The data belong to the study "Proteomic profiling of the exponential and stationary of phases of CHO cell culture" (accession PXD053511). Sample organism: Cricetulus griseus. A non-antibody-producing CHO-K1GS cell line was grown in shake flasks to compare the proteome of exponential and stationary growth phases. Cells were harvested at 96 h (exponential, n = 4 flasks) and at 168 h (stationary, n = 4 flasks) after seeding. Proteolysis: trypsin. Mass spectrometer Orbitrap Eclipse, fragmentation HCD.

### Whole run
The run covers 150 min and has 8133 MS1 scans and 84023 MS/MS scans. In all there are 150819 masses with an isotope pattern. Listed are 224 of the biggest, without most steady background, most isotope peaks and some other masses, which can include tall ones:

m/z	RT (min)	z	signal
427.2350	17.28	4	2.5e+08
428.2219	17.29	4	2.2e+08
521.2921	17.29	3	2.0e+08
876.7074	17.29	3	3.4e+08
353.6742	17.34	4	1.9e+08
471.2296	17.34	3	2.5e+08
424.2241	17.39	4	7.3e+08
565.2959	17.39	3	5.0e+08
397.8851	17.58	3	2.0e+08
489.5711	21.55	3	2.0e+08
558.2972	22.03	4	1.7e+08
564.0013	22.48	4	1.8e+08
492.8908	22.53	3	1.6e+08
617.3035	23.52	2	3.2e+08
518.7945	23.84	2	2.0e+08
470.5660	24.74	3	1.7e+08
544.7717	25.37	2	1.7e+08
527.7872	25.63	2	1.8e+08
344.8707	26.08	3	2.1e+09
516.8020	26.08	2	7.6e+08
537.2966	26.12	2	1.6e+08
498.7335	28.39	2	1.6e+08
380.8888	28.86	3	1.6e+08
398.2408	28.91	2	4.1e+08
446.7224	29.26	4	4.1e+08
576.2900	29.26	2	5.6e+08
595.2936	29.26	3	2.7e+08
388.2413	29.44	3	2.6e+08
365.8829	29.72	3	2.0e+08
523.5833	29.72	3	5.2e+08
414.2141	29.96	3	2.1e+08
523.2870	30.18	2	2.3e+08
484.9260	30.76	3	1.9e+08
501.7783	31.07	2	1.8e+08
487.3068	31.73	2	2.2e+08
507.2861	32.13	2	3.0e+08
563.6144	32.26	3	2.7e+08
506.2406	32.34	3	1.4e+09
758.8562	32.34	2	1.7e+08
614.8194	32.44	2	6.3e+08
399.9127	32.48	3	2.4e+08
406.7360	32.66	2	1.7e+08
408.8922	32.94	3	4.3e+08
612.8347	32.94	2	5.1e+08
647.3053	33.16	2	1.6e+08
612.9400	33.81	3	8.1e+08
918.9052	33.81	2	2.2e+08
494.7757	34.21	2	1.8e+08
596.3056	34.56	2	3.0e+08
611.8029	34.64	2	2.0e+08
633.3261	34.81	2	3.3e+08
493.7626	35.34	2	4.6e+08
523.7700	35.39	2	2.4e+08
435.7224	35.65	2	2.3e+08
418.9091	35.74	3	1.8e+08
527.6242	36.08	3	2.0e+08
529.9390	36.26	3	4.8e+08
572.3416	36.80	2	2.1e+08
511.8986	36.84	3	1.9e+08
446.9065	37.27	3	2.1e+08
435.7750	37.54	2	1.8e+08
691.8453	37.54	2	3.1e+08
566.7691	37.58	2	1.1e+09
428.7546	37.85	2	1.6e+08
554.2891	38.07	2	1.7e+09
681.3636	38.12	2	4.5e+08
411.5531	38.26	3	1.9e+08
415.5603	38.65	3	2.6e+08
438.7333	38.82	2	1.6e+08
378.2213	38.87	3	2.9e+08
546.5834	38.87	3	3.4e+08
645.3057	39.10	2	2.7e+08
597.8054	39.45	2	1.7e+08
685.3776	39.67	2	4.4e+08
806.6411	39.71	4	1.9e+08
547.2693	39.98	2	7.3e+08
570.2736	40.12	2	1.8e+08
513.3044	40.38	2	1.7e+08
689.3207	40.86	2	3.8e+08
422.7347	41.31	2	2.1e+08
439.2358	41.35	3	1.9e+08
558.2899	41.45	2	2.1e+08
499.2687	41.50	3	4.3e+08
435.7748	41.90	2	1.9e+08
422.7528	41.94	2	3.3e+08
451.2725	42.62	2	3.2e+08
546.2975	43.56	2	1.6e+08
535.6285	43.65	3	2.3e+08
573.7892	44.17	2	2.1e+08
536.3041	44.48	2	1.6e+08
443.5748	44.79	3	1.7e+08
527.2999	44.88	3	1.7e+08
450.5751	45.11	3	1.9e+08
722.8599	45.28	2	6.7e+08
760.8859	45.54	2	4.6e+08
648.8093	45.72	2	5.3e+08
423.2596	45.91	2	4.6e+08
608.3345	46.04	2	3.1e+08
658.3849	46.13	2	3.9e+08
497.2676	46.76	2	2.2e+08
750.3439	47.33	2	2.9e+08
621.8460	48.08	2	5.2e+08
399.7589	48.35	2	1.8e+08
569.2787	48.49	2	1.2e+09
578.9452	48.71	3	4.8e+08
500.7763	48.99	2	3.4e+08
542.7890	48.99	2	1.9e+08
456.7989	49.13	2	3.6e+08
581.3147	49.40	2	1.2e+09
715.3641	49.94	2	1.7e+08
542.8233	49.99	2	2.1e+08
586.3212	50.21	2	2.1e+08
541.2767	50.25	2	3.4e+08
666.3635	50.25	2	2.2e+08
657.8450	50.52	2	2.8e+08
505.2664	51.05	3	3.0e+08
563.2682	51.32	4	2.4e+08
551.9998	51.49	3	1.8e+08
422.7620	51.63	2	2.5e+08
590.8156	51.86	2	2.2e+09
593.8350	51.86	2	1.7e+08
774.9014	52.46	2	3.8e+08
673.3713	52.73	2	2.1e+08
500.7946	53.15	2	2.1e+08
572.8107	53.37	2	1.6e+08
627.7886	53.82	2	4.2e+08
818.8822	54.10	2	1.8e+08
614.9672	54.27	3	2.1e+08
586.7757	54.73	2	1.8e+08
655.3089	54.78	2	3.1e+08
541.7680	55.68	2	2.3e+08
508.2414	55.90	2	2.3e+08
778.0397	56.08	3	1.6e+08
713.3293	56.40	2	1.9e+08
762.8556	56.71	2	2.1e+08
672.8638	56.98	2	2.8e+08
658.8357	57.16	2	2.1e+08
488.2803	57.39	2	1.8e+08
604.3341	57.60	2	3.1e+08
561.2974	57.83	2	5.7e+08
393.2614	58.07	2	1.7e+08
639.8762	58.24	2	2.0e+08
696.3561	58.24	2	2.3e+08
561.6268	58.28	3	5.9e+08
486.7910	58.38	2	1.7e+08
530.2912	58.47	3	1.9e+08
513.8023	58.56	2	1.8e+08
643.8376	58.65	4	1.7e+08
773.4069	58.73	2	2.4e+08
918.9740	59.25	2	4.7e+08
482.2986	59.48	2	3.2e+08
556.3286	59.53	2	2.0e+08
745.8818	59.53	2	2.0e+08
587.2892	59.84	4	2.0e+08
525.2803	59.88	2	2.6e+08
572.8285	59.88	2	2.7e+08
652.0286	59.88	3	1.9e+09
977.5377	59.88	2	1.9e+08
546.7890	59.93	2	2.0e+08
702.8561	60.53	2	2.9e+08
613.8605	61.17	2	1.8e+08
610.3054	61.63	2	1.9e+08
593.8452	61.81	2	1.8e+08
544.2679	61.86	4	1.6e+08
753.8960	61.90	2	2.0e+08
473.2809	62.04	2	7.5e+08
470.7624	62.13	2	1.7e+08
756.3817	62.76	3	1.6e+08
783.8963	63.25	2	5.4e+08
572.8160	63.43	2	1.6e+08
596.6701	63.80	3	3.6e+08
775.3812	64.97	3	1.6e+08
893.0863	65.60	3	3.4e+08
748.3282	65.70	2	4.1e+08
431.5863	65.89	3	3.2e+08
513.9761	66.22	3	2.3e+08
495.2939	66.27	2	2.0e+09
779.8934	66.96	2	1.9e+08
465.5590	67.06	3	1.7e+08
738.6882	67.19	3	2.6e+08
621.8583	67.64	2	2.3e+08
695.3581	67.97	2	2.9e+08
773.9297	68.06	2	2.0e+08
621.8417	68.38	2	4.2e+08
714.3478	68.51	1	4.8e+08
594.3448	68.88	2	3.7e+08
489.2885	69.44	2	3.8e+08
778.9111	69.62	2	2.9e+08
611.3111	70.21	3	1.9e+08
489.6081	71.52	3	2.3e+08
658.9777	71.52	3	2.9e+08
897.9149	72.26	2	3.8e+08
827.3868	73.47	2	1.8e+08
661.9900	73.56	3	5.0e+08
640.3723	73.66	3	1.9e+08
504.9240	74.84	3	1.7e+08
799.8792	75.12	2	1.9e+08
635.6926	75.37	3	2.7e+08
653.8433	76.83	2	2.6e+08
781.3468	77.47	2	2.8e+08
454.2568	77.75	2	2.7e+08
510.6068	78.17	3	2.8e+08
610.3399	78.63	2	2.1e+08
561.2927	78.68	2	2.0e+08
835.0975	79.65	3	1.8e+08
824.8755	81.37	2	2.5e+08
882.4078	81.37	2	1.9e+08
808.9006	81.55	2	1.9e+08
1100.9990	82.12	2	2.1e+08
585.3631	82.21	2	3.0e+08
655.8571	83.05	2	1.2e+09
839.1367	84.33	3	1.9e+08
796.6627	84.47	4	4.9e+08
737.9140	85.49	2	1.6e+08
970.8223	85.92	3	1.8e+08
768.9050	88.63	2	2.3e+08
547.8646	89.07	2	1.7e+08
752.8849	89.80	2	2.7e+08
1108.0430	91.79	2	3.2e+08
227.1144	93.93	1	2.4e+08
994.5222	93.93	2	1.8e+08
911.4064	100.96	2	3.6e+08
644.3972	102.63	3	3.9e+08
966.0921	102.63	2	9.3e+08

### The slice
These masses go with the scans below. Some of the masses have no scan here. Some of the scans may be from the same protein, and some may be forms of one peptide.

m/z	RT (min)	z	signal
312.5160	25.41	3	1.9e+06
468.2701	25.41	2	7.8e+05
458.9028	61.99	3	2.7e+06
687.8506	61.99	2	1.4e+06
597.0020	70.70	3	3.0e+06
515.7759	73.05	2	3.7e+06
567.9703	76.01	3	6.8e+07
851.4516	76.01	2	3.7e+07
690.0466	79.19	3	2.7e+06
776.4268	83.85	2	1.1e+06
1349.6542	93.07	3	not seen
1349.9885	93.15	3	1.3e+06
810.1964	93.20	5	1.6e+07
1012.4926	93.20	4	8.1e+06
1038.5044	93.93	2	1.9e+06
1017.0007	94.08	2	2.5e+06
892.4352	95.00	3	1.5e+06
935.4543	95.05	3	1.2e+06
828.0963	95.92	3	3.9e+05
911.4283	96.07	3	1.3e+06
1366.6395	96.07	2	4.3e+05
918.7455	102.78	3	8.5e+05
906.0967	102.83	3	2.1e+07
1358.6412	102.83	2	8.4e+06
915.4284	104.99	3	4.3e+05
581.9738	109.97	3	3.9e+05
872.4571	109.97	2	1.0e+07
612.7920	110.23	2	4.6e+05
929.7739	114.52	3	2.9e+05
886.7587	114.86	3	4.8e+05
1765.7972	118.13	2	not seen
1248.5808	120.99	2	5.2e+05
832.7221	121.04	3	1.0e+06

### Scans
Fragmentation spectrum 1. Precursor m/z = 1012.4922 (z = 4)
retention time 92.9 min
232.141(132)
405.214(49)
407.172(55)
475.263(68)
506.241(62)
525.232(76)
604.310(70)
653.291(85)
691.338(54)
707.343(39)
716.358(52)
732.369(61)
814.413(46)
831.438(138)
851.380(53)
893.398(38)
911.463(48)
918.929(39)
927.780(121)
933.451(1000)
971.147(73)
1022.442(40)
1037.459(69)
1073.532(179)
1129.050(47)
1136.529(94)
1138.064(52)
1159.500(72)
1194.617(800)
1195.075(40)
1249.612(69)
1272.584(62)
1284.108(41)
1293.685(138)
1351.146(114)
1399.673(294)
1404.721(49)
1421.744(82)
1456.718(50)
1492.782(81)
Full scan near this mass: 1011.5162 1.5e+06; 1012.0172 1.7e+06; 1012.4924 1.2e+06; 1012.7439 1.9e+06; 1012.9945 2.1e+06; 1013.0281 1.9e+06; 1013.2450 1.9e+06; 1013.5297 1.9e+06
Candidate: LDSSEVGYWVLPPSQDQPLVEANHLLHESDTDKDGR
Conf.: good, 90%
Source protein: Reticulocalbin-3 (A0A8C2LGE9)
Assigned peaks: 933.451 [y25(3+)], 1399.673 [y25(2+)], 1073.532 [y19(2+)], 232.141 [y2], 1351.146 [y24(2+)], 1136.529 [b10], 653.291 [internal PPSQDQ], 525.232 [internal PPSQD], 971.147 [y26(3+)], 1159.500 [y10], 1037.459 [b9], 1249.612 [b11], 475.263 [y4], 1272.584 [y11], 506.241 [internal VGYW], 407.172 [internal GYW], 691.338 [y6], 851.380 [b8], 1129.050 [y20-NH3(2+)], 1195.075 [y21(2+)], 1022.442 [y9], 918.929 [y16(2+)], 893.398 [y8]

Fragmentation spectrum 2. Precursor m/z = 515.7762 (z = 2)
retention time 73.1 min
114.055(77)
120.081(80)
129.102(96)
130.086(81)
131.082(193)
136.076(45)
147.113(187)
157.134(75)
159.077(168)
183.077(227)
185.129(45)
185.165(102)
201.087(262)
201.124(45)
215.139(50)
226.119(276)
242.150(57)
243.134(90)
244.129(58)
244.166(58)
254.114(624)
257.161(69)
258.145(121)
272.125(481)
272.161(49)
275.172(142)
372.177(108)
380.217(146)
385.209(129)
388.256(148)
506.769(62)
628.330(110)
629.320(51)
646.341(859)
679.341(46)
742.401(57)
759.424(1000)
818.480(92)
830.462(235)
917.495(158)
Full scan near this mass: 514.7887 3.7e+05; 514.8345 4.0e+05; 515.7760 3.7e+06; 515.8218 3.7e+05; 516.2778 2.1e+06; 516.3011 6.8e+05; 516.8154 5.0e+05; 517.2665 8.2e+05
Candidate: [Acetyl]-ASALEELQK
Conf.: firm, 99%
Source protein: Calcyclin-binding protein (Cacybp, A0A8C2MRA1)
Assigned peaks: 759.424 [y6], 646.341 [y5], 254.114 [b3-H2O], 272.125 [b3], 201.087 [b2], 830.462 [y7], 183.077 [b2-H2O], 131.082 [internal SA-CO], 147.113 [y1], 159.077 [internal SA], 917.495 [y8], 388.256 [y3], 380.217 [y6(2+)], 275.172 [y2], 385.209 [b4], 258.145 [y2-NH3], 628.330 [y5-H2O], 372.177 [internal LEE], 129.102 [y1-H2O], 243.134 [internal LE], 130.086 [y1-NH3], 114.055 [b1], 157.134 [internal AL-CO], 257.161 [y2-H2O], 506.769 [p-H2O(2+)], 244.129 [a3], 742.401 [y6-NH3], 242.150 [internal LQ], 629.320 [y5-NH3], 215.139 [internal LE-CO], 272.161 [internal SAL], 185.129 [internal AL]

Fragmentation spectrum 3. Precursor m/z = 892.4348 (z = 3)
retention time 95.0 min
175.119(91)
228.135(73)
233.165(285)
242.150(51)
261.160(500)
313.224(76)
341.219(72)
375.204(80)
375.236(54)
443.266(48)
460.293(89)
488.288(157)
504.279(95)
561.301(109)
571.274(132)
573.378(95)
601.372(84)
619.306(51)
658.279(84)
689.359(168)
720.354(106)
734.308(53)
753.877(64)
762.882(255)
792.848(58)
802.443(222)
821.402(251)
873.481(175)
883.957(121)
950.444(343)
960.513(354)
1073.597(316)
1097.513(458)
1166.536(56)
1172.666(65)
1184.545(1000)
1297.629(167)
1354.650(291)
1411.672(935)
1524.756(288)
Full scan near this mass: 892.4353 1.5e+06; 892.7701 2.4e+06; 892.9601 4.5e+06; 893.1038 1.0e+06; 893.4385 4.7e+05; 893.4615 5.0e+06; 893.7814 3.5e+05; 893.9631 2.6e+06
Candidate: QLAEEPMDTDQGSTVLSAIQSEVAR
Conf.: good, 90%
Source protein: a variant or close relative of Ubiquitin carboxyl-terminal hydrolase (Uchl5, G3HUN1)
Assigned peaks: 960.513 [y9], 1073.597 [y10], 802.443 [y7], 873.481 [y8], 689.359 [y6], 571.274 [b5], 561.301 [y5], 175.119 [y1], 1172.666 [y11], 242.150 [b2]
Probable second peptide in the scan: LFIGGLSFETTDESLR [z=2] - 261.160 [b2], 375.236 [y3], 488.288 [b5], 504.279 [y4], 601.372 [b6], 619.306 [y5], 720.354 [y6], 821.402 [y7], 950.444 [y8], 1097.513 [y9], 1184.545 [y10], 1297.629 [y11], 1354.650 [y12], 1411.672 [y13], 1524.756 [y14]

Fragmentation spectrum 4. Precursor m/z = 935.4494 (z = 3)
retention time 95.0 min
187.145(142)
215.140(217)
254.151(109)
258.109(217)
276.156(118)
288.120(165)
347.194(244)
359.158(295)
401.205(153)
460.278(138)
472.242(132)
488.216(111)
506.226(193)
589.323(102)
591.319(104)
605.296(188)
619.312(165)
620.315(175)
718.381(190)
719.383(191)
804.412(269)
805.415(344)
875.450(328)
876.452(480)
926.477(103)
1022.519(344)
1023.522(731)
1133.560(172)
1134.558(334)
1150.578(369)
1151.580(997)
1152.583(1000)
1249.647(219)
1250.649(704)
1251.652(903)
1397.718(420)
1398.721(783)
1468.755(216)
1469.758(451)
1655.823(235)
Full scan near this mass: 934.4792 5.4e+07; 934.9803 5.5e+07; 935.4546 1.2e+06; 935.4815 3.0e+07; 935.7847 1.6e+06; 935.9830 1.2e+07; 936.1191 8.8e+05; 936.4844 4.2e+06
Candidate: QLAEEEPMDTDQGSTVLSAIQSEVAR
Conf.: tentative, 60%
Source protein: Ubiquitin carboxyl-terminal hydrolase (Uchl5, G3HUN1), if the peptide is right
Assigned peaks: 472.242 [y9-NH3(2+)]
Probable second peptide in the scan: ITGEAFVQFASQELAEK [z=2] - 215.140 [b2], 276.156 [y2], 347.194 [y3], 401.205 [b4], 460.278 [y4], 589.323 [y5], 619.312 [b6], 718.381 [b7], 804.412 [y7], 875.450 [y8], 1022.519 [y9], 1150.578 [y10], 1151.580 [b11], 1249.647 [y11]

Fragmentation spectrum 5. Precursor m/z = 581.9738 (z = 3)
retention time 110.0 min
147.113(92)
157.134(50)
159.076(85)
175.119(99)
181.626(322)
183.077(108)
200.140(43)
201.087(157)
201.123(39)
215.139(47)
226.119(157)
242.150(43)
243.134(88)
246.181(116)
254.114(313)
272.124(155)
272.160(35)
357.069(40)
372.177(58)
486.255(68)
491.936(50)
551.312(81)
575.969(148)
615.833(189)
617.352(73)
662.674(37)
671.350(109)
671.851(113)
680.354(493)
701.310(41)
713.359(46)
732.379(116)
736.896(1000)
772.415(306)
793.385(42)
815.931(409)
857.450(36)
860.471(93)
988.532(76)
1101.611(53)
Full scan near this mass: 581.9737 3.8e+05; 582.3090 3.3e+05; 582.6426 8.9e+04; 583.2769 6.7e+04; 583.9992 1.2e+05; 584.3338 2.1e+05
Compared with scan 2, the neutral mass is about 713.36 Da heavier. Recurring here: scan 2's b2, b3 and y1. Shifted by that mass, divided by the ion's charge: that scan's y2 to 988.532 (y8 here), y3 to 1101.611 (y9 here), y6(2+) to 736.896 (y12(2+) here).
Candidate: [Acetyl]-ASALEELQKDLEEVK
Conf.: firm, 99%
Source protein: Calcyclin-binding protein (Cacybp, A0A8C2MRA1)
Assigned peaks: 736.896 [y12(2+)], 680.354 [y11(2+)], 815.931 [y14(2+)], 254.114 [b3-H2O], 772.415 [y13(2+)], 615.833 [y10(2+)], 201.087 [b2], 272.124 [b3], 575.969 [p-H2O(3+)], 732.379 [y6], 246.181 [y2], 671.851 [y11-H2O(2+)+i], 671.350 [y11-H2O(2+)], 183.077 [b2-H2O], 860.471 [y7], 147.113 [y1], 243.134 [internal LE], 159.076 [internal SA], 551.312 [y9(2+)], 988.532 [y8], 617.352 [y5], 486.255 [y4-H2O], 372.177 [internal LEE], 1101.611 [y9], 215.139 [internal LE-CO], 242.150 [internal LQ], 272.160 [internal SAL]

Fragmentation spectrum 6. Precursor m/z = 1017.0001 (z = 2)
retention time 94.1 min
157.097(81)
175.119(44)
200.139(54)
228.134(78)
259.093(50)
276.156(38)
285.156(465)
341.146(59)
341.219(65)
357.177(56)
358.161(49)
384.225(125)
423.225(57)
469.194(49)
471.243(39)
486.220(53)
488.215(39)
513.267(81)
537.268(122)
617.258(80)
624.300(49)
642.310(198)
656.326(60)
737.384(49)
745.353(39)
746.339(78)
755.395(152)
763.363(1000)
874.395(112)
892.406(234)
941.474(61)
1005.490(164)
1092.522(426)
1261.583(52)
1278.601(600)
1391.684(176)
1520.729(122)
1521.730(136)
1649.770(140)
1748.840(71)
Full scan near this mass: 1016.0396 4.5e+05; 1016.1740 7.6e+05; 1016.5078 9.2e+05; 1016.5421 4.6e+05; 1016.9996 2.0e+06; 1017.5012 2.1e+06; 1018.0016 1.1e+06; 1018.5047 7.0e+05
Candidate: GVQVEEIWSLEPENFEK
Conf.: firm, 99%
Source protein: Ubiquitin carboxyl-terminal hydrolase (Uchl5, G3HUN1)
Assigned peaks: 763.363 [y6], 1278.601 [y10], 285.156 [b3], 1092.522 [y9], 892.406 [y7], 642.310 [b6], 1391.684 [y11], 1005.490 [y8], 755.395 [b7], 1649.770 [y13], 1521.730 [y12+i], 384.225 [b4], 537.268 [y4], 1520.729 [y12], 874.395 [y7-H2O], 513.267 [b5], 157.097 [b2], 617.258 [internal PENFE], 228.134 [internal VQ], 746.339 [y6-NH3], 1748.840 [y14], 941.474 [b8], 341.146 [internal PEN], 423.225 [y3], 357.177 [internal QVE], 200.139 [internal VQ-CO], 486.220 [internal QVEE], 1261.583 [y10-NH3], 259.093 [internal EE], 737.384 [b7-H2O], 358.161 [internal VEE], 624.300 [b6-H2O], 745.353 [y6-H2O], 471.243 [internal VEEI], 488.215 [internal PENF], 276.156 [y2]

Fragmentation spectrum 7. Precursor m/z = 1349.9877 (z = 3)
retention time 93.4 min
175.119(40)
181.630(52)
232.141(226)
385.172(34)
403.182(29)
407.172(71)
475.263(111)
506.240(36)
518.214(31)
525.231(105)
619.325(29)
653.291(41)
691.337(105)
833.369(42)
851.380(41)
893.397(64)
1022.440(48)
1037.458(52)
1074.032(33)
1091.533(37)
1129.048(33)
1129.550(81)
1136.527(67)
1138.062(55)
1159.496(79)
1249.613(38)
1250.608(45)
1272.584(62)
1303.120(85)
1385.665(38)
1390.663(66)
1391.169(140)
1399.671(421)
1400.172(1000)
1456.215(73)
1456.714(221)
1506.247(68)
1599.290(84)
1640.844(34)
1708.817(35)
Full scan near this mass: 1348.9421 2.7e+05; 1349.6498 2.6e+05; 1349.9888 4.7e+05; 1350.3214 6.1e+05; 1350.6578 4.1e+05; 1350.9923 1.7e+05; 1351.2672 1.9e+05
Relative to scan 1, this peptide measures about 1.00 Da heavier. Recurring here: scan 1's b11, y2, y4, y6, y8, y9, y10 and y11. Shifted by that mass, divided by the ion's charge: that scan's y19(2+) to 1074.032, y25(2+) to 1400.172.
Candidate: LDSSEVGYWVLPPSQDQPLVEAN[Deamidated]HLLHESDTDKDGR
Conf.: good, 85%
Source protein: Reticulocalbin-3 (A0A8C2LGE9)
Assigned peaks: 1400.172 [y25(2+)], 232.141 [y2], 1456.714 [y26(2+)], 1391.169 [y25-H2O(2+)], 475.263 [y4], 525.231 [internal PPSQD], 691.337 [y6], 1303.120 [y23(2+)], 1599.290 [y28(2+)], 1129.550 [y20-NH3(2+)], 1159.496 [y10], 407.172 [internal GYW], 1506.247 [y27(2+)], 1136.527 [b10], 893.397 [y8], 1272.584 [y11], 1138.062 [y20(2+)], 1037.458 [b9], 1022.440 [y9], 1250.608 [b11+i], 833.369 [b8-H2O], 653.291 [internal PPSQDQ], 851.380 [b8], 175.119 [y1], 1249.613 [b11], 1385.665 [y12], 506.240 [internal VGYW], 385.172 [b4-H2O], 1074.032 [y19(2+)], 1129.048 [y20-H2O(2+)], 403.182 [b4]

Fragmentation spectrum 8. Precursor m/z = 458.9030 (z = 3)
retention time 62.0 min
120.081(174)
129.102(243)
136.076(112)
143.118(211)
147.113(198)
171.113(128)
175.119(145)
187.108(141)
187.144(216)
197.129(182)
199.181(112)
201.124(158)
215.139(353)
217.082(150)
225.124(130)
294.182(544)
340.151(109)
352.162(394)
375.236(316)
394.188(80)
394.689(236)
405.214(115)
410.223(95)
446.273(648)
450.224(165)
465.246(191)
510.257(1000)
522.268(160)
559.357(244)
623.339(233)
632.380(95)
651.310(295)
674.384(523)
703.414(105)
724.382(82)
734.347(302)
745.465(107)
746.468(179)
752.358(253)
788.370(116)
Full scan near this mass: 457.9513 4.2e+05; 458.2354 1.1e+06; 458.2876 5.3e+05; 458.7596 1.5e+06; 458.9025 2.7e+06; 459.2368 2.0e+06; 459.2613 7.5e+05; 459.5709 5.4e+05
Candidate: DVHLGETLSEFK
Conf.: firm, 99%
Source protein: Ubiquitin carboxyl-terminal hydrolase (Uchl5, G3HUN1)
Assigned peaks: 510.257 [y4], 294.182 [y2], 352.162 [b3], 215.139 [internal TL], 734.347 [b7-H2O], 651.310 [b6], 752.358 [b7], 129.102 [y1-H2O], 623.339 [y5], 187.144 [internal TL-CO], 143.118 [internal LG-CO], 147.113 [y1], 465.246 [b4], 197.129 [internal TL-H2O], 120.081 [imm(F)], 522.268 [b5], 201.124 [internal LS], 217.082 [internal SE], 187.108 [a2], 171.113 [internal LG], 405.214 [y3-H2O], 724.382 [y6]

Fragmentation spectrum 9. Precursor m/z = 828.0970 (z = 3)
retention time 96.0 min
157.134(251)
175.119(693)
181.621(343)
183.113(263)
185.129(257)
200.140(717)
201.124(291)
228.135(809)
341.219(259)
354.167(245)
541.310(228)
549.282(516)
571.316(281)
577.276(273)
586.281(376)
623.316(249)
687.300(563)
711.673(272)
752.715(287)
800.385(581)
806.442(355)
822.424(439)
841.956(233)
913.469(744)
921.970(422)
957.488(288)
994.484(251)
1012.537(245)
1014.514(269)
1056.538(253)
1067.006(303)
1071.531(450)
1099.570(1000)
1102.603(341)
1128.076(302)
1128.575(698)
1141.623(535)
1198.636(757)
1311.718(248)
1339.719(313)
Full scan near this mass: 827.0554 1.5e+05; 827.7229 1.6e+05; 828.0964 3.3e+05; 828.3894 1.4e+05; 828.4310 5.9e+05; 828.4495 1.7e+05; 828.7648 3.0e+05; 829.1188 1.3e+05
Candidate: QVINNAC[Carbamidomethyl]ATQAIVSVLLNC[Carbamidomethyl]THR
Conf.: firm, 99%
Source protein: Ubiquitin carboxyl-terminal hydrolase (Uchl5, G3HUN1)
Assigned peaks: 1099.570 [y9], 228.135 [b2], 1198.636 [y10], 913.469 [y7], 200.140 [a2], 1128.575 [y20(2+)+i], 175.119 [y1], 687.300 [y5], 1071.531 [y19(2+)], 822.424 [p-NH3(3+)], 921.970 [y16(2+)], 806.442 [y14(2+)], 1128.076 [y20(2+)], 957.488 [y17(2+)], 1014.514 [y18(2+)], 341.219 [b3], 185.129 [internal AI], 157.134 [internal AI-CO], 623.316 [b6-NH3], 1311.718 [y11], 1012.537 [y8], 841.956 [y15(2+)]

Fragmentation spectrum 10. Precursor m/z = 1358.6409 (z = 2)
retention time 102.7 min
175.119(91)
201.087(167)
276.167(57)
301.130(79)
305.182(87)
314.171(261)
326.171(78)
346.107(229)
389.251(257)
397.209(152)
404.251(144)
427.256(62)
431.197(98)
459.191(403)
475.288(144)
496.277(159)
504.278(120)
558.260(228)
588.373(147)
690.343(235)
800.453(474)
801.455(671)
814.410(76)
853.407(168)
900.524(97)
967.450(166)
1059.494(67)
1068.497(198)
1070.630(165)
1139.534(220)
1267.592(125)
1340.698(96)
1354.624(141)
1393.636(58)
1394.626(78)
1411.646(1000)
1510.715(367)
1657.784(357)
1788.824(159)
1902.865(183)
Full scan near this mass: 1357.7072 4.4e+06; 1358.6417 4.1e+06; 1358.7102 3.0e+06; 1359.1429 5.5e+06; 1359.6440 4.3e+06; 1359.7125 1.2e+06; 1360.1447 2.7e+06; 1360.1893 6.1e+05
Candidate: AEILSNWNMFVGSQATNYGEDLTR
Conf.: firm, 99%
Source protein: Reticulocalbin-3 (A0A8C2LGE9)
Assigned peaks: 1411.646 [y13], 1510.715 [y14], 1657.784 [y15], 314.171 [b3], 389.251 [y3], 690.343 [y6], 1139.534 [y10], 1068.497 [y9], 1902.865 [y17], 853.407 [y7], 201.087 [b2], 967.450 [y8], 496.277 [b5-H2O], 1788.824 [y16], 1354.624 [y12], 1267.592 [y11], 504.278 [y4], 175.119 [y1], 301.130 [internal NW], 1394.626 [y13-NH3], 814.410 [b7], 1059.494 [b9], 427.256 [b4], 1393.636 [y13-H2O], 276.167 [y2]

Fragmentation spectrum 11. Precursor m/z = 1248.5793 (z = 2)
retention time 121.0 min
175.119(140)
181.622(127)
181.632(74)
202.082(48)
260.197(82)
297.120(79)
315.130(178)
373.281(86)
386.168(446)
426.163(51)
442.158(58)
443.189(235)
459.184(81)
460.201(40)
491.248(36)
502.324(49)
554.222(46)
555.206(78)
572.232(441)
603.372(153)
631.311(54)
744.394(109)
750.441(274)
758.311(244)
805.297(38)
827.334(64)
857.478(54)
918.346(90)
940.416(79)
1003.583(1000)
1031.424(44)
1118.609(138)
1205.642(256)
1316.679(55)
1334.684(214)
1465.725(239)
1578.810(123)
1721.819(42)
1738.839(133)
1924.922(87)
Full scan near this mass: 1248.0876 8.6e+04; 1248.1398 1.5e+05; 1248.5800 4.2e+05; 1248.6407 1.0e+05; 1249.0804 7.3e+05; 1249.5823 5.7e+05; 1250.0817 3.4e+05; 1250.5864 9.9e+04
Candidate: [Acetyl]-ASNAGEWC[Carbamidomethyl]LMESDPGVFTELIK
Conf.: firm, 99%
Source protein: Ubiquitin carboxyl-terminal hydrolase (Uchl5, G3HUN1)
Assigned peaks: 1003.583 [y9], 386.168 [b4], 572.232 [b6], 750.441 [y6], 1205.642 [y11], 758.311 [b7], 1465.725 [y13], 443.189 [b5], 1334.684 [y12], 315.130 [b3], 603.372 [y5], 1118.609 [y10], 1738.839 [y15], 1578.810 [y14], 918.346 [b8], 1924.922 [y16], 373.281 [y3], 260.197 [y2], 297.120 [b3-H2O], 555.206 [b6-NH3], 1316.679 [y12-H2O], 631.311 [internal PGVFTE], 426.163 [b5-NH3], 502.324 [y4], 202.082 [internal SN], 554.222 [b6-H2O], 1031.424 [b9], 1721.819 [y15-NH3], 460.201 [internal WC[Carbamidomethyl]L], 491.248 [internal FTEL]

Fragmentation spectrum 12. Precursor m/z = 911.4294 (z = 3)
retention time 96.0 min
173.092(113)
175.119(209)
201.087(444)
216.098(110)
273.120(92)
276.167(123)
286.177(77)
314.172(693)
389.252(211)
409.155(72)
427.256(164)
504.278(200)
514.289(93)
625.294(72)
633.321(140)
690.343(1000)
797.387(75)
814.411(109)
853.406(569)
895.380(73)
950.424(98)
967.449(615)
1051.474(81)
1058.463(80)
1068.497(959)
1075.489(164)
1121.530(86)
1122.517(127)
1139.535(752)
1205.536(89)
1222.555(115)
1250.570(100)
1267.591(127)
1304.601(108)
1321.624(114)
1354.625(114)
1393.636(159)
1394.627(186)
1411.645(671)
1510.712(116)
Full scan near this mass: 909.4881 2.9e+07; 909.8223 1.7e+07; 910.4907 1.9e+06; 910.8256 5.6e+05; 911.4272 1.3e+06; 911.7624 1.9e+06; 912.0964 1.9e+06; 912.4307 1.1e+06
Compared with scan 10, the neutral mass is about 16.00 Da heavier. Recurring here: scan 10's y7, y8, y9, y10, y11, y12, y13 and y14. Shifted by that mass: scan 10's b9 to 1075.489.
Candidate: AEILSNWNM[Oxidation]FVGSQATNYGEDLTR
Conf.: firm, 99%
Source protein: Reticulocalbin-3 (A0A8C2LGE9)
Assigned peaks: 690.343 [y6], 1068.497 [y9], 1139.535 [y10], 314.172 [b3], 1411.645 [y13], 967.449 [y8], 853.406 [y7], 201.087 [b2], 389.252 [y3], 175.119 [y1], 504.278 [y4], 1394.627 [y13-NH3], 427.256 [b4], 1075.489 [b9], 1393.636 [y13-H2O], 633.321 [y5], 1122.517 [y10-NH3], 1267.591 [y11], 276.167 [y2], 1510.712 [y14], 1222.555 [b10], 1321.624 [b11], 1354.625 [y12], 173.092 [a2], 216.098 [internal SQ], 814.411 [b7], 1304.601 [b11-NH3], 1250.570 [y11-NH3], 950.424 [y8-NH3], 514.289 [b5], 273.120 [internal GSQ], 1205.536 [b10-NH3], 1121.530 [y10-H2O], 1051.474 [y9-NH3], 1058.463 [b9-NH3], 286.177 [a3], 797.387 [b7-NH3], 625.294 [y11-H2O(2+)], 409.155 [internal NM[Oxidation]F]

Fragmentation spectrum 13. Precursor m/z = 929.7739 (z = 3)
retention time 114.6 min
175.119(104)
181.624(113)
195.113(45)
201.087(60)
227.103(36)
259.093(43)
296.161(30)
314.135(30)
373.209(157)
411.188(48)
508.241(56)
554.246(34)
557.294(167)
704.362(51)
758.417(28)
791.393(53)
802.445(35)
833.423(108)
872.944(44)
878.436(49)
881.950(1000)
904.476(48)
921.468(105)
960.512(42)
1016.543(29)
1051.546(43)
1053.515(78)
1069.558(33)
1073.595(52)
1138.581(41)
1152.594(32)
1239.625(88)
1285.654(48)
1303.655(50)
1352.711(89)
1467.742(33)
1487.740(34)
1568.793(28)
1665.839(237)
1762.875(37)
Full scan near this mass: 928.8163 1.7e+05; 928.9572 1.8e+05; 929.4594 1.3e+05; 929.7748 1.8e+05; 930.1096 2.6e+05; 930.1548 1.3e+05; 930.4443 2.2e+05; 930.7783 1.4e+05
Candidate: [Gln->pyro-Glu]-QLAEEEPMDTDQGSTVLSAIQSEVAR
Conf.: tentative, 60%
Source protein: Ubiquitin carboxyl-terminal hydrolase (Uchl5, G3HUN1), if the peptide is right
Assigned peaks: 175.119 [y1], 1073.595 [y10], 872.944 [y17-NH3(2+)], 960.512 [y9], 802.445 [y7], 554.246 [b5], 296.161 [b3]

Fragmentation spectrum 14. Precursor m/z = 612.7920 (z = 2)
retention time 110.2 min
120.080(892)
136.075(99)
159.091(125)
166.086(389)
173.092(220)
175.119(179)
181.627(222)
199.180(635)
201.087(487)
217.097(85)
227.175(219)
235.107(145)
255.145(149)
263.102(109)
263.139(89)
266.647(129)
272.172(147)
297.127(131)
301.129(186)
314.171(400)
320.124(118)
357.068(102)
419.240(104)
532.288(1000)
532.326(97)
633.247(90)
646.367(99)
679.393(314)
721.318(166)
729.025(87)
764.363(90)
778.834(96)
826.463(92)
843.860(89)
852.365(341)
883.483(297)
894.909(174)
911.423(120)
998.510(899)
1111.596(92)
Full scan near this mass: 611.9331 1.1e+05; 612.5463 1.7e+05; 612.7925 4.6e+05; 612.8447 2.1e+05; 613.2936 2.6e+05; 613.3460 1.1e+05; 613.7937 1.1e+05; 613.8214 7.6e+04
Against scan 10, the neutral mass is about 1491.70 Da lighter. Recurring here: scan 10's b2 and b3. Shifted by that mass: that scan's y15 to 166.086 (y1 here), y16 to 297.127 (y2 here).
Candidate: AEILSNWNMF
Conf.: fair, 65%
Source protein: Reticulocalbin-3 (A0A8C2LGE9), if the peptide is right
Assigned peaks: 120.080 [imm(F)], 201.087 [b2], 314.171 [b3], 166.086 [y1], 173.092 [a2], 297.127 [y2], 159.091 [imm(W)]

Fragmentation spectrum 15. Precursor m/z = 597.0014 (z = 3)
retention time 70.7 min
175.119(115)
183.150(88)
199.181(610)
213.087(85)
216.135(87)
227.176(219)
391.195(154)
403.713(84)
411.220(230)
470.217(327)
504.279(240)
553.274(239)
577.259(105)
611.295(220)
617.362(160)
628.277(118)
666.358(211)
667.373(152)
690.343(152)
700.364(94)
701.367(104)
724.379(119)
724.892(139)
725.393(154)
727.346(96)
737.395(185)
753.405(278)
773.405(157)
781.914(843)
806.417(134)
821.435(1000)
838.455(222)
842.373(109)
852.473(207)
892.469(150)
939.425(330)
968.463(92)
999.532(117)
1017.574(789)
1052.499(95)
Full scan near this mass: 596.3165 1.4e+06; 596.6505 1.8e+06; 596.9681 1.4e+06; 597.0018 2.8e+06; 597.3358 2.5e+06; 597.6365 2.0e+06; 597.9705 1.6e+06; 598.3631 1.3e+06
Candidate: LLNDTSKPVGFLLSER
Conf.: firm, 99%
Source protein: BRCA2 and CDKN1A-interacting protein (Bccip, G3IGN7)
Assigned peaks: 781.914 [y14(2+)], 1017.574 [y9], 199.181 [a2], 504.279 [y4], 838.455 [y15(2+)], 227.176 [b2], 617.362 [y5], 773.405 [y14-NH3(2+)], 391.195 [y3], 725.393 [y13(2+)+i], 667.373 [y12(2+)], 724.892 [y13(2+)], 175.119 [y1], 216.135 [internal SK]
Probable second peptide in the scan: AHGSSILAC[Carbamidomethyl]APLYSWR [z=3] - 553.274 [b6], 611.295 [y4], 666.358 [b7], 724.379 [y5], 737.395 [b8], 821.435 [y6], 892.469 [y7], 968.463 [b10], 1052.499 [y8]

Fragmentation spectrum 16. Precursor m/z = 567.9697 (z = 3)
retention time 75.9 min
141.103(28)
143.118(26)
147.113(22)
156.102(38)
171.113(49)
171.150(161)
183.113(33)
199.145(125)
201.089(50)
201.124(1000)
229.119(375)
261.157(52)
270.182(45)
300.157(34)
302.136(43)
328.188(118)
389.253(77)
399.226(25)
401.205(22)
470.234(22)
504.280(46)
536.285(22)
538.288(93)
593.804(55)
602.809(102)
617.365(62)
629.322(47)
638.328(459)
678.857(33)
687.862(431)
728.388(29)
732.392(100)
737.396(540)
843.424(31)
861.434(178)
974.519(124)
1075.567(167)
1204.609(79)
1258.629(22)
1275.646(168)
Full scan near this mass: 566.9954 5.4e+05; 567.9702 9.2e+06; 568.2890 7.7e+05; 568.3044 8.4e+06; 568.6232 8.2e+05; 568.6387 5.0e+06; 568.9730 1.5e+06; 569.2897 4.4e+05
Candidate: DIVVAETLEDLDKNK
Conf.: firm, 99%
Source protein: Reticulocalbin-3 (A0A8C2LGE9)
Assigned peaks: 201.124 [a2], 737.396 [y13(2+)], 638.328 [y11(2+)], 687.862 [y12(2+)], 229.119 [b2], 861.434 [y7], 1275.646 [y11], 1075.567 [y9], 171.150 [internal VV-CO], 199.145 [internal VV], 974.519 [y8], 328.188 [b3], 602.809 [y10(2+)], 732.392 [y6], 538.288 [y9(2+)], 1204.609 [y10], 389.253 [y3], 617.365 [y5], 593.804 [y10-H2O(2+)], 261.157 [y2], 201.089 [internal AE], 171.113 [internal VA], 629.322 [y11-H2O(2+)], 504.280 [y4], 270.182 [internal VVA], 302.136 [internal AET], 300.157 [internal VAE], 678.857 [y12-H2O(2+)], 843.424 [y7-H2O], 728.388 [b7], 143.118 [internal VA-CO], 399.226 [internal VVAE], 1258.629 [y11-NH3], 147.113 [y1], 401.205 [internal VAET]

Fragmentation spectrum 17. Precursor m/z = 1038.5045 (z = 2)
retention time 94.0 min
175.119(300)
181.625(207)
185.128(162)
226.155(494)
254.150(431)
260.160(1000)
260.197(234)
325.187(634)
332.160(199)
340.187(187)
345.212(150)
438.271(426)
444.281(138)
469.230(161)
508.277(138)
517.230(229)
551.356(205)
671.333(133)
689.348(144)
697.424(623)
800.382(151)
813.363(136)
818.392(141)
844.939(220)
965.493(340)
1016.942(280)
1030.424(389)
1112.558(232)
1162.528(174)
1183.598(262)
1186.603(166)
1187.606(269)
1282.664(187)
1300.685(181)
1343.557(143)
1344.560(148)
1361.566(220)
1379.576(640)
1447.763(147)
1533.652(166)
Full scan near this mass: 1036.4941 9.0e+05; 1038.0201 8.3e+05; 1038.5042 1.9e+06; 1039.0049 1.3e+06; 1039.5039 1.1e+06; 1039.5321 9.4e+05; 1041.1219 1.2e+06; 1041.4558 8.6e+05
Candidate: FTTPIEETGGEGC[Carbamidomethyl]PGVALIQ
Conf.: good, 90%
Source protein: Tumor necrosis factor receptor superfamily member 12A (Tnfrsf12a, A0A061I0N4)
Assigned peaks: 260.160 [y2], 1379.576 [b13], 325.187 [internal PGVA], 697.424 [y7], 254.150 [internal PGV], 438.271 [internal PGVAL], 1361.566 [b13-H2O], 551.356 [internal PGVALI], 332.160 [b3-H2O], 340.187 [internal PIE], 1162.528 [b11], 1533.652 [b15], 469.230 [internal PIEE], 800.382 [b7-H2O], 689.348 [b6], 818.392 [b7], 444.281 [y4], 671.333 [b6-H2O]

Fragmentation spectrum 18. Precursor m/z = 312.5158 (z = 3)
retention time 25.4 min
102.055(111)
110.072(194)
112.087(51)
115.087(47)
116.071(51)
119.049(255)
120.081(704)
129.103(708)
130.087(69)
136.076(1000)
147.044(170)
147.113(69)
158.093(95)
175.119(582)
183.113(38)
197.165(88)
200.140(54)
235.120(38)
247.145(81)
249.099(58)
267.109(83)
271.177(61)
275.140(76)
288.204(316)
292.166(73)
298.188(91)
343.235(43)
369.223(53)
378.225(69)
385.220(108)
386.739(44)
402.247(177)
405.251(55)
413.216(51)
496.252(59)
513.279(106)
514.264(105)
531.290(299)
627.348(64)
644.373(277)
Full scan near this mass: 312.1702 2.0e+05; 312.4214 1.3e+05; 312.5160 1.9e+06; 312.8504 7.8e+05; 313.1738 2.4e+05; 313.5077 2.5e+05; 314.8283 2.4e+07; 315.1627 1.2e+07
Candidate: YKIENIR
Conf.: firm, 99%
Source protein: Ubiquitin carboxyl-terminal hydrolase (Uchl5, G3HUN1)
Assigned peaks: 136.076 [imm(Y)], 175.119 [y1], 288.204 [y2], 531.290 [y4], 644.373 [y5], 402.247 [y3], 102.055 [imm(E)], 385.220 [y3-NH3], 513.279 [y4-H2O], 514.264 [y4-NH3], 158.093 [y1-NH3], 275.140 [b2-NH3], 292.166 [b2], 378.225 [y6-NH3(2+)], 627.348 [y5-NH3], 271.177 [y2-NH3], 405.251 [b3], 112.087 [imm(R-NH3)], 386.739 [y6(2+)]

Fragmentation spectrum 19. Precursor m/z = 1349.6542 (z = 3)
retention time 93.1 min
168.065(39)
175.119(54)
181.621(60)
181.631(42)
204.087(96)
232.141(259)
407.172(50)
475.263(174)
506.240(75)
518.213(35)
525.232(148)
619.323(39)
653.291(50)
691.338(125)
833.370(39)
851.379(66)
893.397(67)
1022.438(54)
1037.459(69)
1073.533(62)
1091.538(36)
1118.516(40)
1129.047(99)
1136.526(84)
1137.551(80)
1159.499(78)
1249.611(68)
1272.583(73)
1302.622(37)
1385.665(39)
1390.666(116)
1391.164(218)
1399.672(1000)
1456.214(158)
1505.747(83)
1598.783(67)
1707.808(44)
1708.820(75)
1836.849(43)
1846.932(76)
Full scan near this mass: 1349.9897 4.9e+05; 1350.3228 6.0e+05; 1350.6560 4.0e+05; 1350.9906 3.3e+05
Same neutral mass as scan 1, at another charge and at about the same time. Shared peaks include that scan's y4, y6, y8, y9, y10, y11, y19(2+) and y25(2+).
Candidate: LDSSEVGYWVLPPSQDQPLVEANHLLHESDTDKDGR
Conf.: firm, 99%
Source protein: Reticulocalbin-3 (A0A8C2LGE9)
Assigned peaks: 1399.672 [y25(2+)], 232.141 [y2], 1391.164 [y25-NH3(2+)], 475.263 [y4], 1456.214 [y26(2+)], 525.232 [internal PPSQD], 691.338 [y6], 1390.666 [y25-H2O(2+)], 1129.047 [y20-NH3(2+)], 1136.526 [b10], 1505.747 [y27(2+)], 1137.551 [y20(2+)], 1159.499 [y10], 506.240 [internal VGYW], 1708.820 [y30(2+)], 1272.583 [y11], 1037.459 [b9], 1249.611 [b11], 1598.783 [y28(2+)], 893.397 [y8], 851.379 [b8], 1073.533 [y19(2+)], 175.119 [y1], 1022.438 [y9], 653.291 [internal PPSQDQ], 407.172 [internal GYW], 1707.808 [y15], 1836.849 [y16], 1118.516 [b10-H2O], 1385.665 [y12], 833.370 [b8-H2O], 1302.622 [y23(2+)]

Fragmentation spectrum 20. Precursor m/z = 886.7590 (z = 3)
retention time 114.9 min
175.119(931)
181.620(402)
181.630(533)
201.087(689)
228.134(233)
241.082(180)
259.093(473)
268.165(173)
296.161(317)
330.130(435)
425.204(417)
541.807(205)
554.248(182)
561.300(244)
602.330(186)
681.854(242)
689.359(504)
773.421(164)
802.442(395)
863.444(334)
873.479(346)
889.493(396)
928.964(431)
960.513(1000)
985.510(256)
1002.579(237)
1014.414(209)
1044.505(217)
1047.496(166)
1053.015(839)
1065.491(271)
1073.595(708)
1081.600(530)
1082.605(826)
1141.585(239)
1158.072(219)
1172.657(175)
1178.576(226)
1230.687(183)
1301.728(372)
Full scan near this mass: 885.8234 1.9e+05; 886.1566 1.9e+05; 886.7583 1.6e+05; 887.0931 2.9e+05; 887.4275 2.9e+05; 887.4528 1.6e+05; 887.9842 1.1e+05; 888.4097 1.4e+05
Compared with scan 3, this peptide measures about 17.03 Da lighter. Recurring here: that scan's y1, y5, y6, y7, y8, y9, y10 and y11. Moved by the same mass: that scan's b5 to 554.248.
Candidate: [Gln->pyro-Glu]-QLAEEPMDTDQGSTVLSAIQSEVAR
Conf.: firm, 99%
Source protein: a variant or close relative of Ubiquitin carboxyl-terminal hydrolase (Uchl5, G3HUN1)
Assigned peaks: 960.513 [y9], 175.119 [y1], 1053.015 [y20(2+)], 1073.595 [y10], 201.087 [internal AE], 689.359 [y6], 259.093 [internal EE], 330.130 [internal AEE], 425.204 [b4], 802.442 [y7], 873.479 [y8], 296.161 [b3], 561.300 [y5], 1044.505 [y20-NH3(2+)], 554.248 [b5], 241.082 [internal EE-H2O], 1172.657 [y11], 268.165 [a3], 773.421 [y15(2+)]

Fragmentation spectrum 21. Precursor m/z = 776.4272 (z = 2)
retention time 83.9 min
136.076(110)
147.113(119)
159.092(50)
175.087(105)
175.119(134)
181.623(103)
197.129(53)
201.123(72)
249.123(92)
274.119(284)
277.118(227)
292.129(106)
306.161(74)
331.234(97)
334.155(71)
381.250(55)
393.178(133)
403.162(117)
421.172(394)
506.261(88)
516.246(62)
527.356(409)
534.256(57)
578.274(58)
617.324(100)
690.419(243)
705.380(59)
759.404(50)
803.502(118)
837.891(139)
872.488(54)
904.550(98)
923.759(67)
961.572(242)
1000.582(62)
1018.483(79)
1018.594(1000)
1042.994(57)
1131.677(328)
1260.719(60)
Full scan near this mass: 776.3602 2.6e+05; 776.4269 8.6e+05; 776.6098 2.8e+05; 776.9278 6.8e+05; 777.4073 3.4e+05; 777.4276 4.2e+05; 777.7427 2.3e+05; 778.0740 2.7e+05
Candidate: GSFEIGGTIYPVAIK
Conf.: firm, 99%
Source protein: Glycerol-3-phosphate acyltransferase 3 (Gpat3, G3IK30)
Assigned peaks: 1018.594 [y10], 527.356 [y5], 421.172 [b4], 1131.677 [y11], 274.119 [b3-H2O], 690.419 [y6], 961.572 [y9], 277.118 [internal FE], 393.178 [a4], 147.113 [y1], 803.502 [y7], 403.162 [b4-H2O], 136.076 [imm(Y)], 292.129 [b3], 904.550 [y8], 331.234 [y3], 249.123 [internal FE-CO], 506.261 [a5], 516.246 [b5-H2O], 1000.582 [y10-H2O], 1260.719 [y12], 534.256 [b5], 381.250 [internal PVAI], 197.129 [internal PV]

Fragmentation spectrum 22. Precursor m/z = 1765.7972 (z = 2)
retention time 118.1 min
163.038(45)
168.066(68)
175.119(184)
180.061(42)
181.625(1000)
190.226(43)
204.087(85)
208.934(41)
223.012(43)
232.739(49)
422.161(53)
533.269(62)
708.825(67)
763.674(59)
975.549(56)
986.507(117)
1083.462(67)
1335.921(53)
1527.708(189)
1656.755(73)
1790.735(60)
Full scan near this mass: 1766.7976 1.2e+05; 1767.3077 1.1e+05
Candidate: DGYVQVEEYIADLYSEEPGEEEPAWVQTER
Conf.: tentative, 60%
Source protein: Reticulocalbin-3 (A0A8C2LGE9), if the peptide is right
Assigned peaks: 1527.708 [y13], 175.119 [y1], 986.507 [y8], 1656.755 [y14], 1083.462 [b9], 533.269 [y4]

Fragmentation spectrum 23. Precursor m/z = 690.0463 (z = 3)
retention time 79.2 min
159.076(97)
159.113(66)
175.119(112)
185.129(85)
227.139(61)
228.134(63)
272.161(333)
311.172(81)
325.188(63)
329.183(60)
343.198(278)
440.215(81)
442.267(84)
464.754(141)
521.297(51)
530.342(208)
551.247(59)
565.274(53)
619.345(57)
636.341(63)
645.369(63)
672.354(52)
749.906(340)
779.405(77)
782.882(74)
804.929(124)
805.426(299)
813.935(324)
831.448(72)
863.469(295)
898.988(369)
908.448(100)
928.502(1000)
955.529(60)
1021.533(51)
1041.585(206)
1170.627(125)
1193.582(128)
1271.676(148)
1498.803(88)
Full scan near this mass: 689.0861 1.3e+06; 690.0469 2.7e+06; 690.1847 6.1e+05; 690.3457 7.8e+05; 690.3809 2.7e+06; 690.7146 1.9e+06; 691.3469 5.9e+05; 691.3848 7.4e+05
Candidate: SAIAVQGGLTELPWDGGLKR
Conf.: firm, 99%
Source protein: Glycerol-3-phosphate acyltransferase 3 (Gpat3, G3IK30)
Assigned peaks: 928.502 [y8], 898.988 [y17(2+)], 749.906 [y14(2+)], 272.161 [b3], 813.935 [y15(2+)], 805.426 [y15-NH3(2+)], 863.469 [y16(2+)], 343.198 [b4], 530.342 [y5], 1041.585 [y9], 1271.676 [y11], 464.754 [y8(2+)], 1170.627 [y10], 804.929 [y15-H2O(2+)], 175.119 [y1], 159.076 [b2], 1498.803 [y14], 185.129 [internal AI], 442.267 [b5], 831.448 [y7], 325.188 [b4-H2O], 228.134 [internal VQ], 645.369 [y6], 636.341 [y11(2+)], 329.183 [internal GGLT], 955.529 [y18(2+)], 521.297 [y9(2+)]
Probable second peptide in the scan: SVGDLETLAFDGR [z=2] - 565.274 [y5], 779.405 [y7], 908.448 [y8], 1021.533 [y9], 1193.582 [y11]

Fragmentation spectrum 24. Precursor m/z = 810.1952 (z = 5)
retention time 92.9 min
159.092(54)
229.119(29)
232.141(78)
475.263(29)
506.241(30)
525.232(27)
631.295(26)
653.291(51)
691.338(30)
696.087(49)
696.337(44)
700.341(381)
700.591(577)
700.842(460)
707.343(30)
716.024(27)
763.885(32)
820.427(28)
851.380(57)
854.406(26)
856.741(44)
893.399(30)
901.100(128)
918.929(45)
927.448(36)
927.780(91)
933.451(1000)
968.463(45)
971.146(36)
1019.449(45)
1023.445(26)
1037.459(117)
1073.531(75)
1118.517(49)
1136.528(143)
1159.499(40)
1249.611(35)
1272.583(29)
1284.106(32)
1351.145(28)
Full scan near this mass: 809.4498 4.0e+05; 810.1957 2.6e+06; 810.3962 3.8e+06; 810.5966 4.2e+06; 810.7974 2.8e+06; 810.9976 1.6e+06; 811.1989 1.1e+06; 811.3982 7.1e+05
Same neutral mass as scan 1, at another charge and at about the same time. Shared peaks include that scan's y8, y10, y11, y16(2+), y19(2+), y24(2+), y25(3+) and y26(3+).
Candidate: LDSSEVGYWVLPPSQDQPLVEANHLLHESDTDKDGR
Conf.: good, 90%
Source protein: Reticulocalbin-3 (A0A8C2LGE9)
Assigned peaks: 933.451 [y25(3+)], 1136.528 [b10], 901.100 [y24(3+)], 1037.459 [b9], 232.141 [y2], 1073.531 [y19(2+)], 851.380 [b8], 159.092 [y4(3+)], 653.291 [internal PPSQDQ], 1118.517 [b10-H2O], 918.929 [y16(2+)], 1019.449 [b9-H2O], 968.463 [y17(2+)], 1159.499 [y10], 971.146 [y26(3+)], 1249.611 [b11], 893.399 [y8], 691.338 [y6], 506.241 [internal VGYW], 1272.583 [y11], 229.119 [b2], 475.263 [y4], 1351.145 [y24(2+)], 525.232 [internal PPSQD], 716.024 [y19(3+)], 631.295 [b6], 854.406 [y15(2+)]

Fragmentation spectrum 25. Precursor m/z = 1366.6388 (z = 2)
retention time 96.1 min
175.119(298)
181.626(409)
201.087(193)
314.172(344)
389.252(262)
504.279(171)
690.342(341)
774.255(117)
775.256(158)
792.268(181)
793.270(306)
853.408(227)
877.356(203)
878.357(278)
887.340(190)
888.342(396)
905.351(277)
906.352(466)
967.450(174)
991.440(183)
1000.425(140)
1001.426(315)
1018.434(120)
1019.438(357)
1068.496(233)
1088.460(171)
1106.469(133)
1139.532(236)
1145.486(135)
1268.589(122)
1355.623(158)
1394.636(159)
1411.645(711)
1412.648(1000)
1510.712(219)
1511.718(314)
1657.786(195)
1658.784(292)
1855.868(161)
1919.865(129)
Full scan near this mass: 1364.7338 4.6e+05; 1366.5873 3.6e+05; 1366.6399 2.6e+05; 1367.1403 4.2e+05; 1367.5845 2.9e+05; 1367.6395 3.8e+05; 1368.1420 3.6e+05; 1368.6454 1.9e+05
The same neutral mass as scan 12, at another charge and at about the same time. Recurring here: that scan's y4, y6, y7, y8, y9, y10, y13 and y14.
Candidate: AEILSNWNM[Oxidation]FVGSQATNYGEDLTR
Conf.: firm, 99%
Source protein: Reticulocalbin-3 (A0A8C2LGE9)
Assigned peaks: 1412.648 [y13+i], 1411.645 [y13], 314.172 [b3], 690.342 [y6], 1511.718 [y14+i], 175.119 [y1], 1658.784 [y15+i], 389.252 [y3], 1139.532 [y10], 1068.496 [y9], 853.408 [y7], 1510.712 [y14], 1657.786 [y15], 201.087 [b2], 967.450 [y8], 504.279 [y4]

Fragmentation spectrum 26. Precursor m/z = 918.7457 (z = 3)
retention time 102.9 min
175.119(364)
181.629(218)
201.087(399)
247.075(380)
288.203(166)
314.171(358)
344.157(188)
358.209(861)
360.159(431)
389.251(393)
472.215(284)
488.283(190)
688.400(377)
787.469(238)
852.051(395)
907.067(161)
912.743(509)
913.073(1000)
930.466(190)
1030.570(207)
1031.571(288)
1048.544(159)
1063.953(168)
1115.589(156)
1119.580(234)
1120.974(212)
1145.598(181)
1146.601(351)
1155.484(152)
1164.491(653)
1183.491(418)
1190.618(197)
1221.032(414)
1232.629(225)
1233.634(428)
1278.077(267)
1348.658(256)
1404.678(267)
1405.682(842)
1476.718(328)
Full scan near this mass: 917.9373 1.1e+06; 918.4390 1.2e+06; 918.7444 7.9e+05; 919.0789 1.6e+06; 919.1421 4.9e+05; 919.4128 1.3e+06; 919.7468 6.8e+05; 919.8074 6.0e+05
Candidate: AEILSNWNMFVGSQATNYGEDLTR, carrying a calcium ion in place of two protons (+37.947 Da) at an undetermined site
Conf.: tentative, 40%
Source protein: Reticulocalbin-3 (A0A8C2LGE9), if the peptide is right
Assigned peaks: 913.073 [p-NH3(3+)], 1164.491 [y20(2+)], 912.743 [p-H2O(3+)], 1221.032 [y21(2+)], 201.087 [b2], 852.051 [y22(3+)], 389.251 [y3], 175.119 [y1], 314.171 [b3], 1120.974 [y19(2+)], 344.157 [internal GSQA], 1063.953 [y18(2+)], 1155.484 [y20-H2O(2+)]

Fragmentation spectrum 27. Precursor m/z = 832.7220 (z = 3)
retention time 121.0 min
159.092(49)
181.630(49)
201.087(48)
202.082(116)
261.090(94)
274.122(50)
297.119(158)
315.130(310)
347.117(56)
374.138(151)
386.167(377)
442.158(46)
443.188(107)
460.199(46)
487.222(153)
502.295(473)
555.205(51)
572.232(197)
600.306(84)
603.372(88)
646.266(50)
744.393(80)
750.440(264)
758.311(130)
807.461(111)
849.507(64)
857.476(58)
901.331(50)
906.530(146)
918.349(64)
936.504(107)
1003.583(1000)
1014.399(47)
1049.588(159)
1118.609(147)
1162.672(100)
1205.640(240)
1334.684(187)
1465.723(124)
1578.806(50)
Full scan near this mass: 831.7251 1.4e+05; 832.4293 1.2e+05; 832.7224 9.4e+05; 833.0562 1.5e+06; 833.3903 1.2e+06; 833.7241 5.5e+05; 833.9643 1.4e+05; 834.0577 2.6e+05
Same neutral mass as scan 11, in a different charge state and at about the same time. The peaks in common include scan 11's y5, y6, y9, y10, y11, y12, y13 and y14.
Candidate: [Acetyl]-ASNAGEWC[Carbamidomethyl]LMESDPGVFTELIK
Conf.: firm, 99%
Source protein: Ubiquitin carboxyl-terminal hydrolase (Uchl5, G3HUN1)
Assigned peaks: 1003.583 [y9], 502.295 [y9(2+)], 386.167 [b4], 315.130 [b3], 750.440 [y6], 1205.640 [y11], 572.232 [b6], 1334.684 [y12], 297.119 [b3-H2O], 1118.609 [y10], 906.530 [y8], 758.311 [b7], 1465.723 [y13], 202.082 [internal SN], 443.188 [b5], 261.090 [internal ME], 603.372 [y5], 849.507 [y7], 918.349 [b8], 347.117 [internal WC[Carbamidomethyl]], 555.205 [b6-NH3], 1578.806 [y14], 274.122 [internal C[Carbamidomethyl]L], 159.092 [imm(W)], 201.087 [b2], 1014.399 [b9-NH3], 460.199 [internal WC[Carbamidomethyl]L]

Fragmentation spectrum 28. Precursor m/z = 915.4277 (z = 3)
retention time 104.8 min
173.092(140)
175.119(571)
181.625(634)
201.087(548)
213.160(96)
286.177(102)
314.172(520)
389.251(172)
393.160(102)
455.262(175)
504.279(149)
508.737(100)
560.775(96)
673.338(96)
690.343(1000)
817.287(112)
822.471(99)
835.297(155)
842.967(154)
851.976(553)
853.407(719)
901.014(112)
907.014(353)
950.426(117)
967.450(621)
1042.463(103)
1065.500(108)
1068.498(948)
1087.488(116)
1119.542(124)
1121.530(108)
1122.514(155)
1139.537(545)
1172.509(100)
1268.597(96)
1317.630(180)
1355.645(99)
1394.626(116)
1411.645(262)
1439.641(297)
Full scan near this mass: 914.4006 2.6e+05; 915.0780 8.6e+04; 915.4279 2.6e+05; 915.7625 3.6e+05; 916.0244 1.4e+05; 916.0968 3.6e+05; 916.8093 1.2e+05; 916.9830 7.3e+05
Compared with scan 10, the neutral mass is about 27.99 Da heavier. The peaks in common include that scan's y3, y4, y6, y7, y8, y9, y10 and y13. Shifted by that mass: scan 10's b9 to 1087.488.
Candidate: AEILS[Formyl]NWNMFVGSQATNYGEDLTR
Conf.: fair, 70%
Other candidates: AEILSNWNMFVGS[Formyl]QATNYGEDLTR, speculative, 10%
The peaks do not settle the modification site.
Source protein: Reticulocalbin-3 (A0A8C2LGE9), if the peptide is right
Assigned peaks, assuming the first: 690.343 [y6], 1068.498 [y9], 853.407 [y7], 967.450 [y8], 175.119 [y1], 201.087 [b2], 1139.537 [y10], 314.172 [b3], 1411.645 [y13], 389.251 [y3], 1122.514 [y10-NH3], 504.279 [y4], 173.092 [a2], 950.426 [y8-NH3], 1394.626 [y13-NH3], 1087.488 [b9], 1121.530 [y10-H2O], 286.177 [a3], 393.160 [internal NMF]

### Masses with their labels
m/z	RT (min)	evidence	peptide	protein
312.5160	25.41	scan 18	YKIENIR	Uchl5
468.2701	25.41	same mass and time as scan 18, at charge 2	YKIENIR	Uchl5
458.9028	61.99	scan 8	DVHLGETLSEFK	Uchl5
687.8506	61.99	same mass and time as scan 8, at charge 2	DVHLGETLSEFK	Uchl5
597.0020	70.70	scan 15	LLNDTSKPVGFLLSER	Bccip
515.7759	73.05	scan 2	[Acetyl]-ASALEELQK	Cacybp
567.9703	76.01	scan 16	DIVVAETLEDLDKNK	Reticulocalbin-3 (A0A8C2LGE9)
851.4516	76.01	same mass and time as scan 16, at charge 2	DIVVAETLEDLDKNK	Reticulocalbin-3 (A0A8C2LGE9)
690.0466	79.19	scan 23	SAIAVQGGLTELPWDGGLKR	Gpat3
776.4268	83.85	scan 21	GSFEIGGTIYPVAIK	Gpat3
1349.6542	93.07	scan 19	LDSSEVGYWVLPPSQDQPLVEANHLLHESDTDKDGR	Reticulocalbin-3 (A0A8C2LGE9)
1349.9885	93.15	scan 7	LDSSEVGYWVLPPSQDQPLVEAN[Deamidated]HLLHESDTDKDGR	Reticulocalbin-3 (A0A8C2LGE9)
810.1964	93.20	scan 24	LDSSEVGYWVLPPSQDQPLVEANHLLHESDTDKDGR	Reticulocalbin-3 (A0A8C2LGE9)
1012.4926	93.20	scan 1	LDSSEVGYWVLPPSQDQPLVEANHLLHESDTDKDGR	Reticulocalbin-3 (A0A8C2LGE9)
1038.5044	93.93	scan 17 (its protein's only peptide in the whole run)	FTTPIEETGGEGC[Carbamidomethyl]PGVALIQ	Tnfrsf12a (rests on one peptide)
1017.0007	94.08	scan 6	GVQVEEIWSLEPENFEK	Uchl5
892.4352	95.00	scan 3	QLAEEPMDTDQGSTVLSAIQSEVAR	a variant or close relative of Uchl5
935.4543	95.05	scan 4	QLAEEEPMDTDQGSTVLSAIQSEVAR (uncertain)	Uchl5, if the peptide is right
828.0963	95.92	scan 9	QVINNAC[Carbamidomethyl]ATQAIVSVLLNC[Carbamidomethyl]THR	Uchl5
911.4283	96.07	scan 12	AEILSNWNM[Oxidation]FVGSQATNYGEDLTR	Reticulocalbin-3 (A0A8C2LGE9)
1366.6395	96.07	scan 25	AEILSNWNM[Oxidation]FVGSQATNYGEDLTR	Reticulocalbin-3 (A0A8C2LGE9)
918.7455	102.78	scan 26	AEILSNWNMFVGSQATNYGEDLTR plus a calcium ion in place of two protons (+37.947 Da), site not determined (only a guess)	Reticulocalbin-3 (A0A8C2LGE9), if the peptide is right
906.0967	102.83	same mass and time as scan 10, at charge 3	AEILSNWNMFVGSQATNYGEDLTR	Reticulocalbin-3 (A0A8C2LGE9)
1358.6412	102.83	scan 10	AEILSNWNMFVGSQATNYGEDLTR	Reticulocalbin-3 (A0A8C2LGE9)
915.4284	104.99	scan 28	AEILS[Formyl]NWNMFVGSQATNYGEDLTR (uncertain)	Reticulocalbin-3 (A0A8C2LGE9), if the peptide is right
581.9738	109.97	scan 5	[Acetyl]-ASALEELQKDLEEVK	Cacybp
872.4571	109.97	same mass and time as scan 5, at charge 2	[Acetyl]-ASALEELQKDLEEVK	Cacybp
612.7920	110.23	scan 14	AEILSNWNMF (uncertain)	Reticulocalbin-3 (A0A8C2LGE9), if the peptide is right
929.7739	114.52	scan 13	[Gln->pyro-Glu]-QLAEEEPMDTDQGSTVLSAIQSEVAR (uncertain)	Uchl5, if the peptide is right
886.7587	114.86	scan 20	[Gln->pyro-Glu]-QLAEEPMDTDQGSTVLSAIQSEVAR	a variant or close relative of Uchl5
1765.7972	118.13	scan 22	DGYVQVEEYIADLYSEEPGEEEPAWVQTER (uncertain)	Reticulocalbin-3 (A0A8C2LGE9), if the peptide is right
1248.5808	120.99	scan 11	[Acetyl]-ASNAGEWC[Carbamidomethyl]LMESDPGVFTELIK	Uchl5
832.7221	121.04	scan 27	[Acetyl]-ASNAGEWC[Carbamidomethyl]LMESDPGVFTELIK	Uchl5

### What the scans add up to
- Scans 1, 7, 10, 12, 16, 19, 24 and 25: 3 peptides of Reticulocalbin-3 (A0A8C2LGE9). These scans cover residues 202-216, 261-296 and 300-323 of its 328 residues. Scans 14, 22, 26 and 28 may belong here too.
- Scans 2 and 5: 2 peptides of Calcyclin-binding protein (Cacybp, A0A8C2MRA1). These scans cover residues 2-16 of its 229 residues.
- Scans 3, 6, 8, 9, 11, 18, 20 and 27: 6 peptides of Ubiquitin carboxyl-terminal hydrolase (Uchl5, G3HUN1) or of its close relatives. Scans 4 and 13 may belong here too.
- Scans 21 and 23: 2 peptides of Glycerol-3-phosphate acyltransferase 3 (Gpat3, G3IK30). These scans cover residues 318-332 and 389-408 of its 438 residues.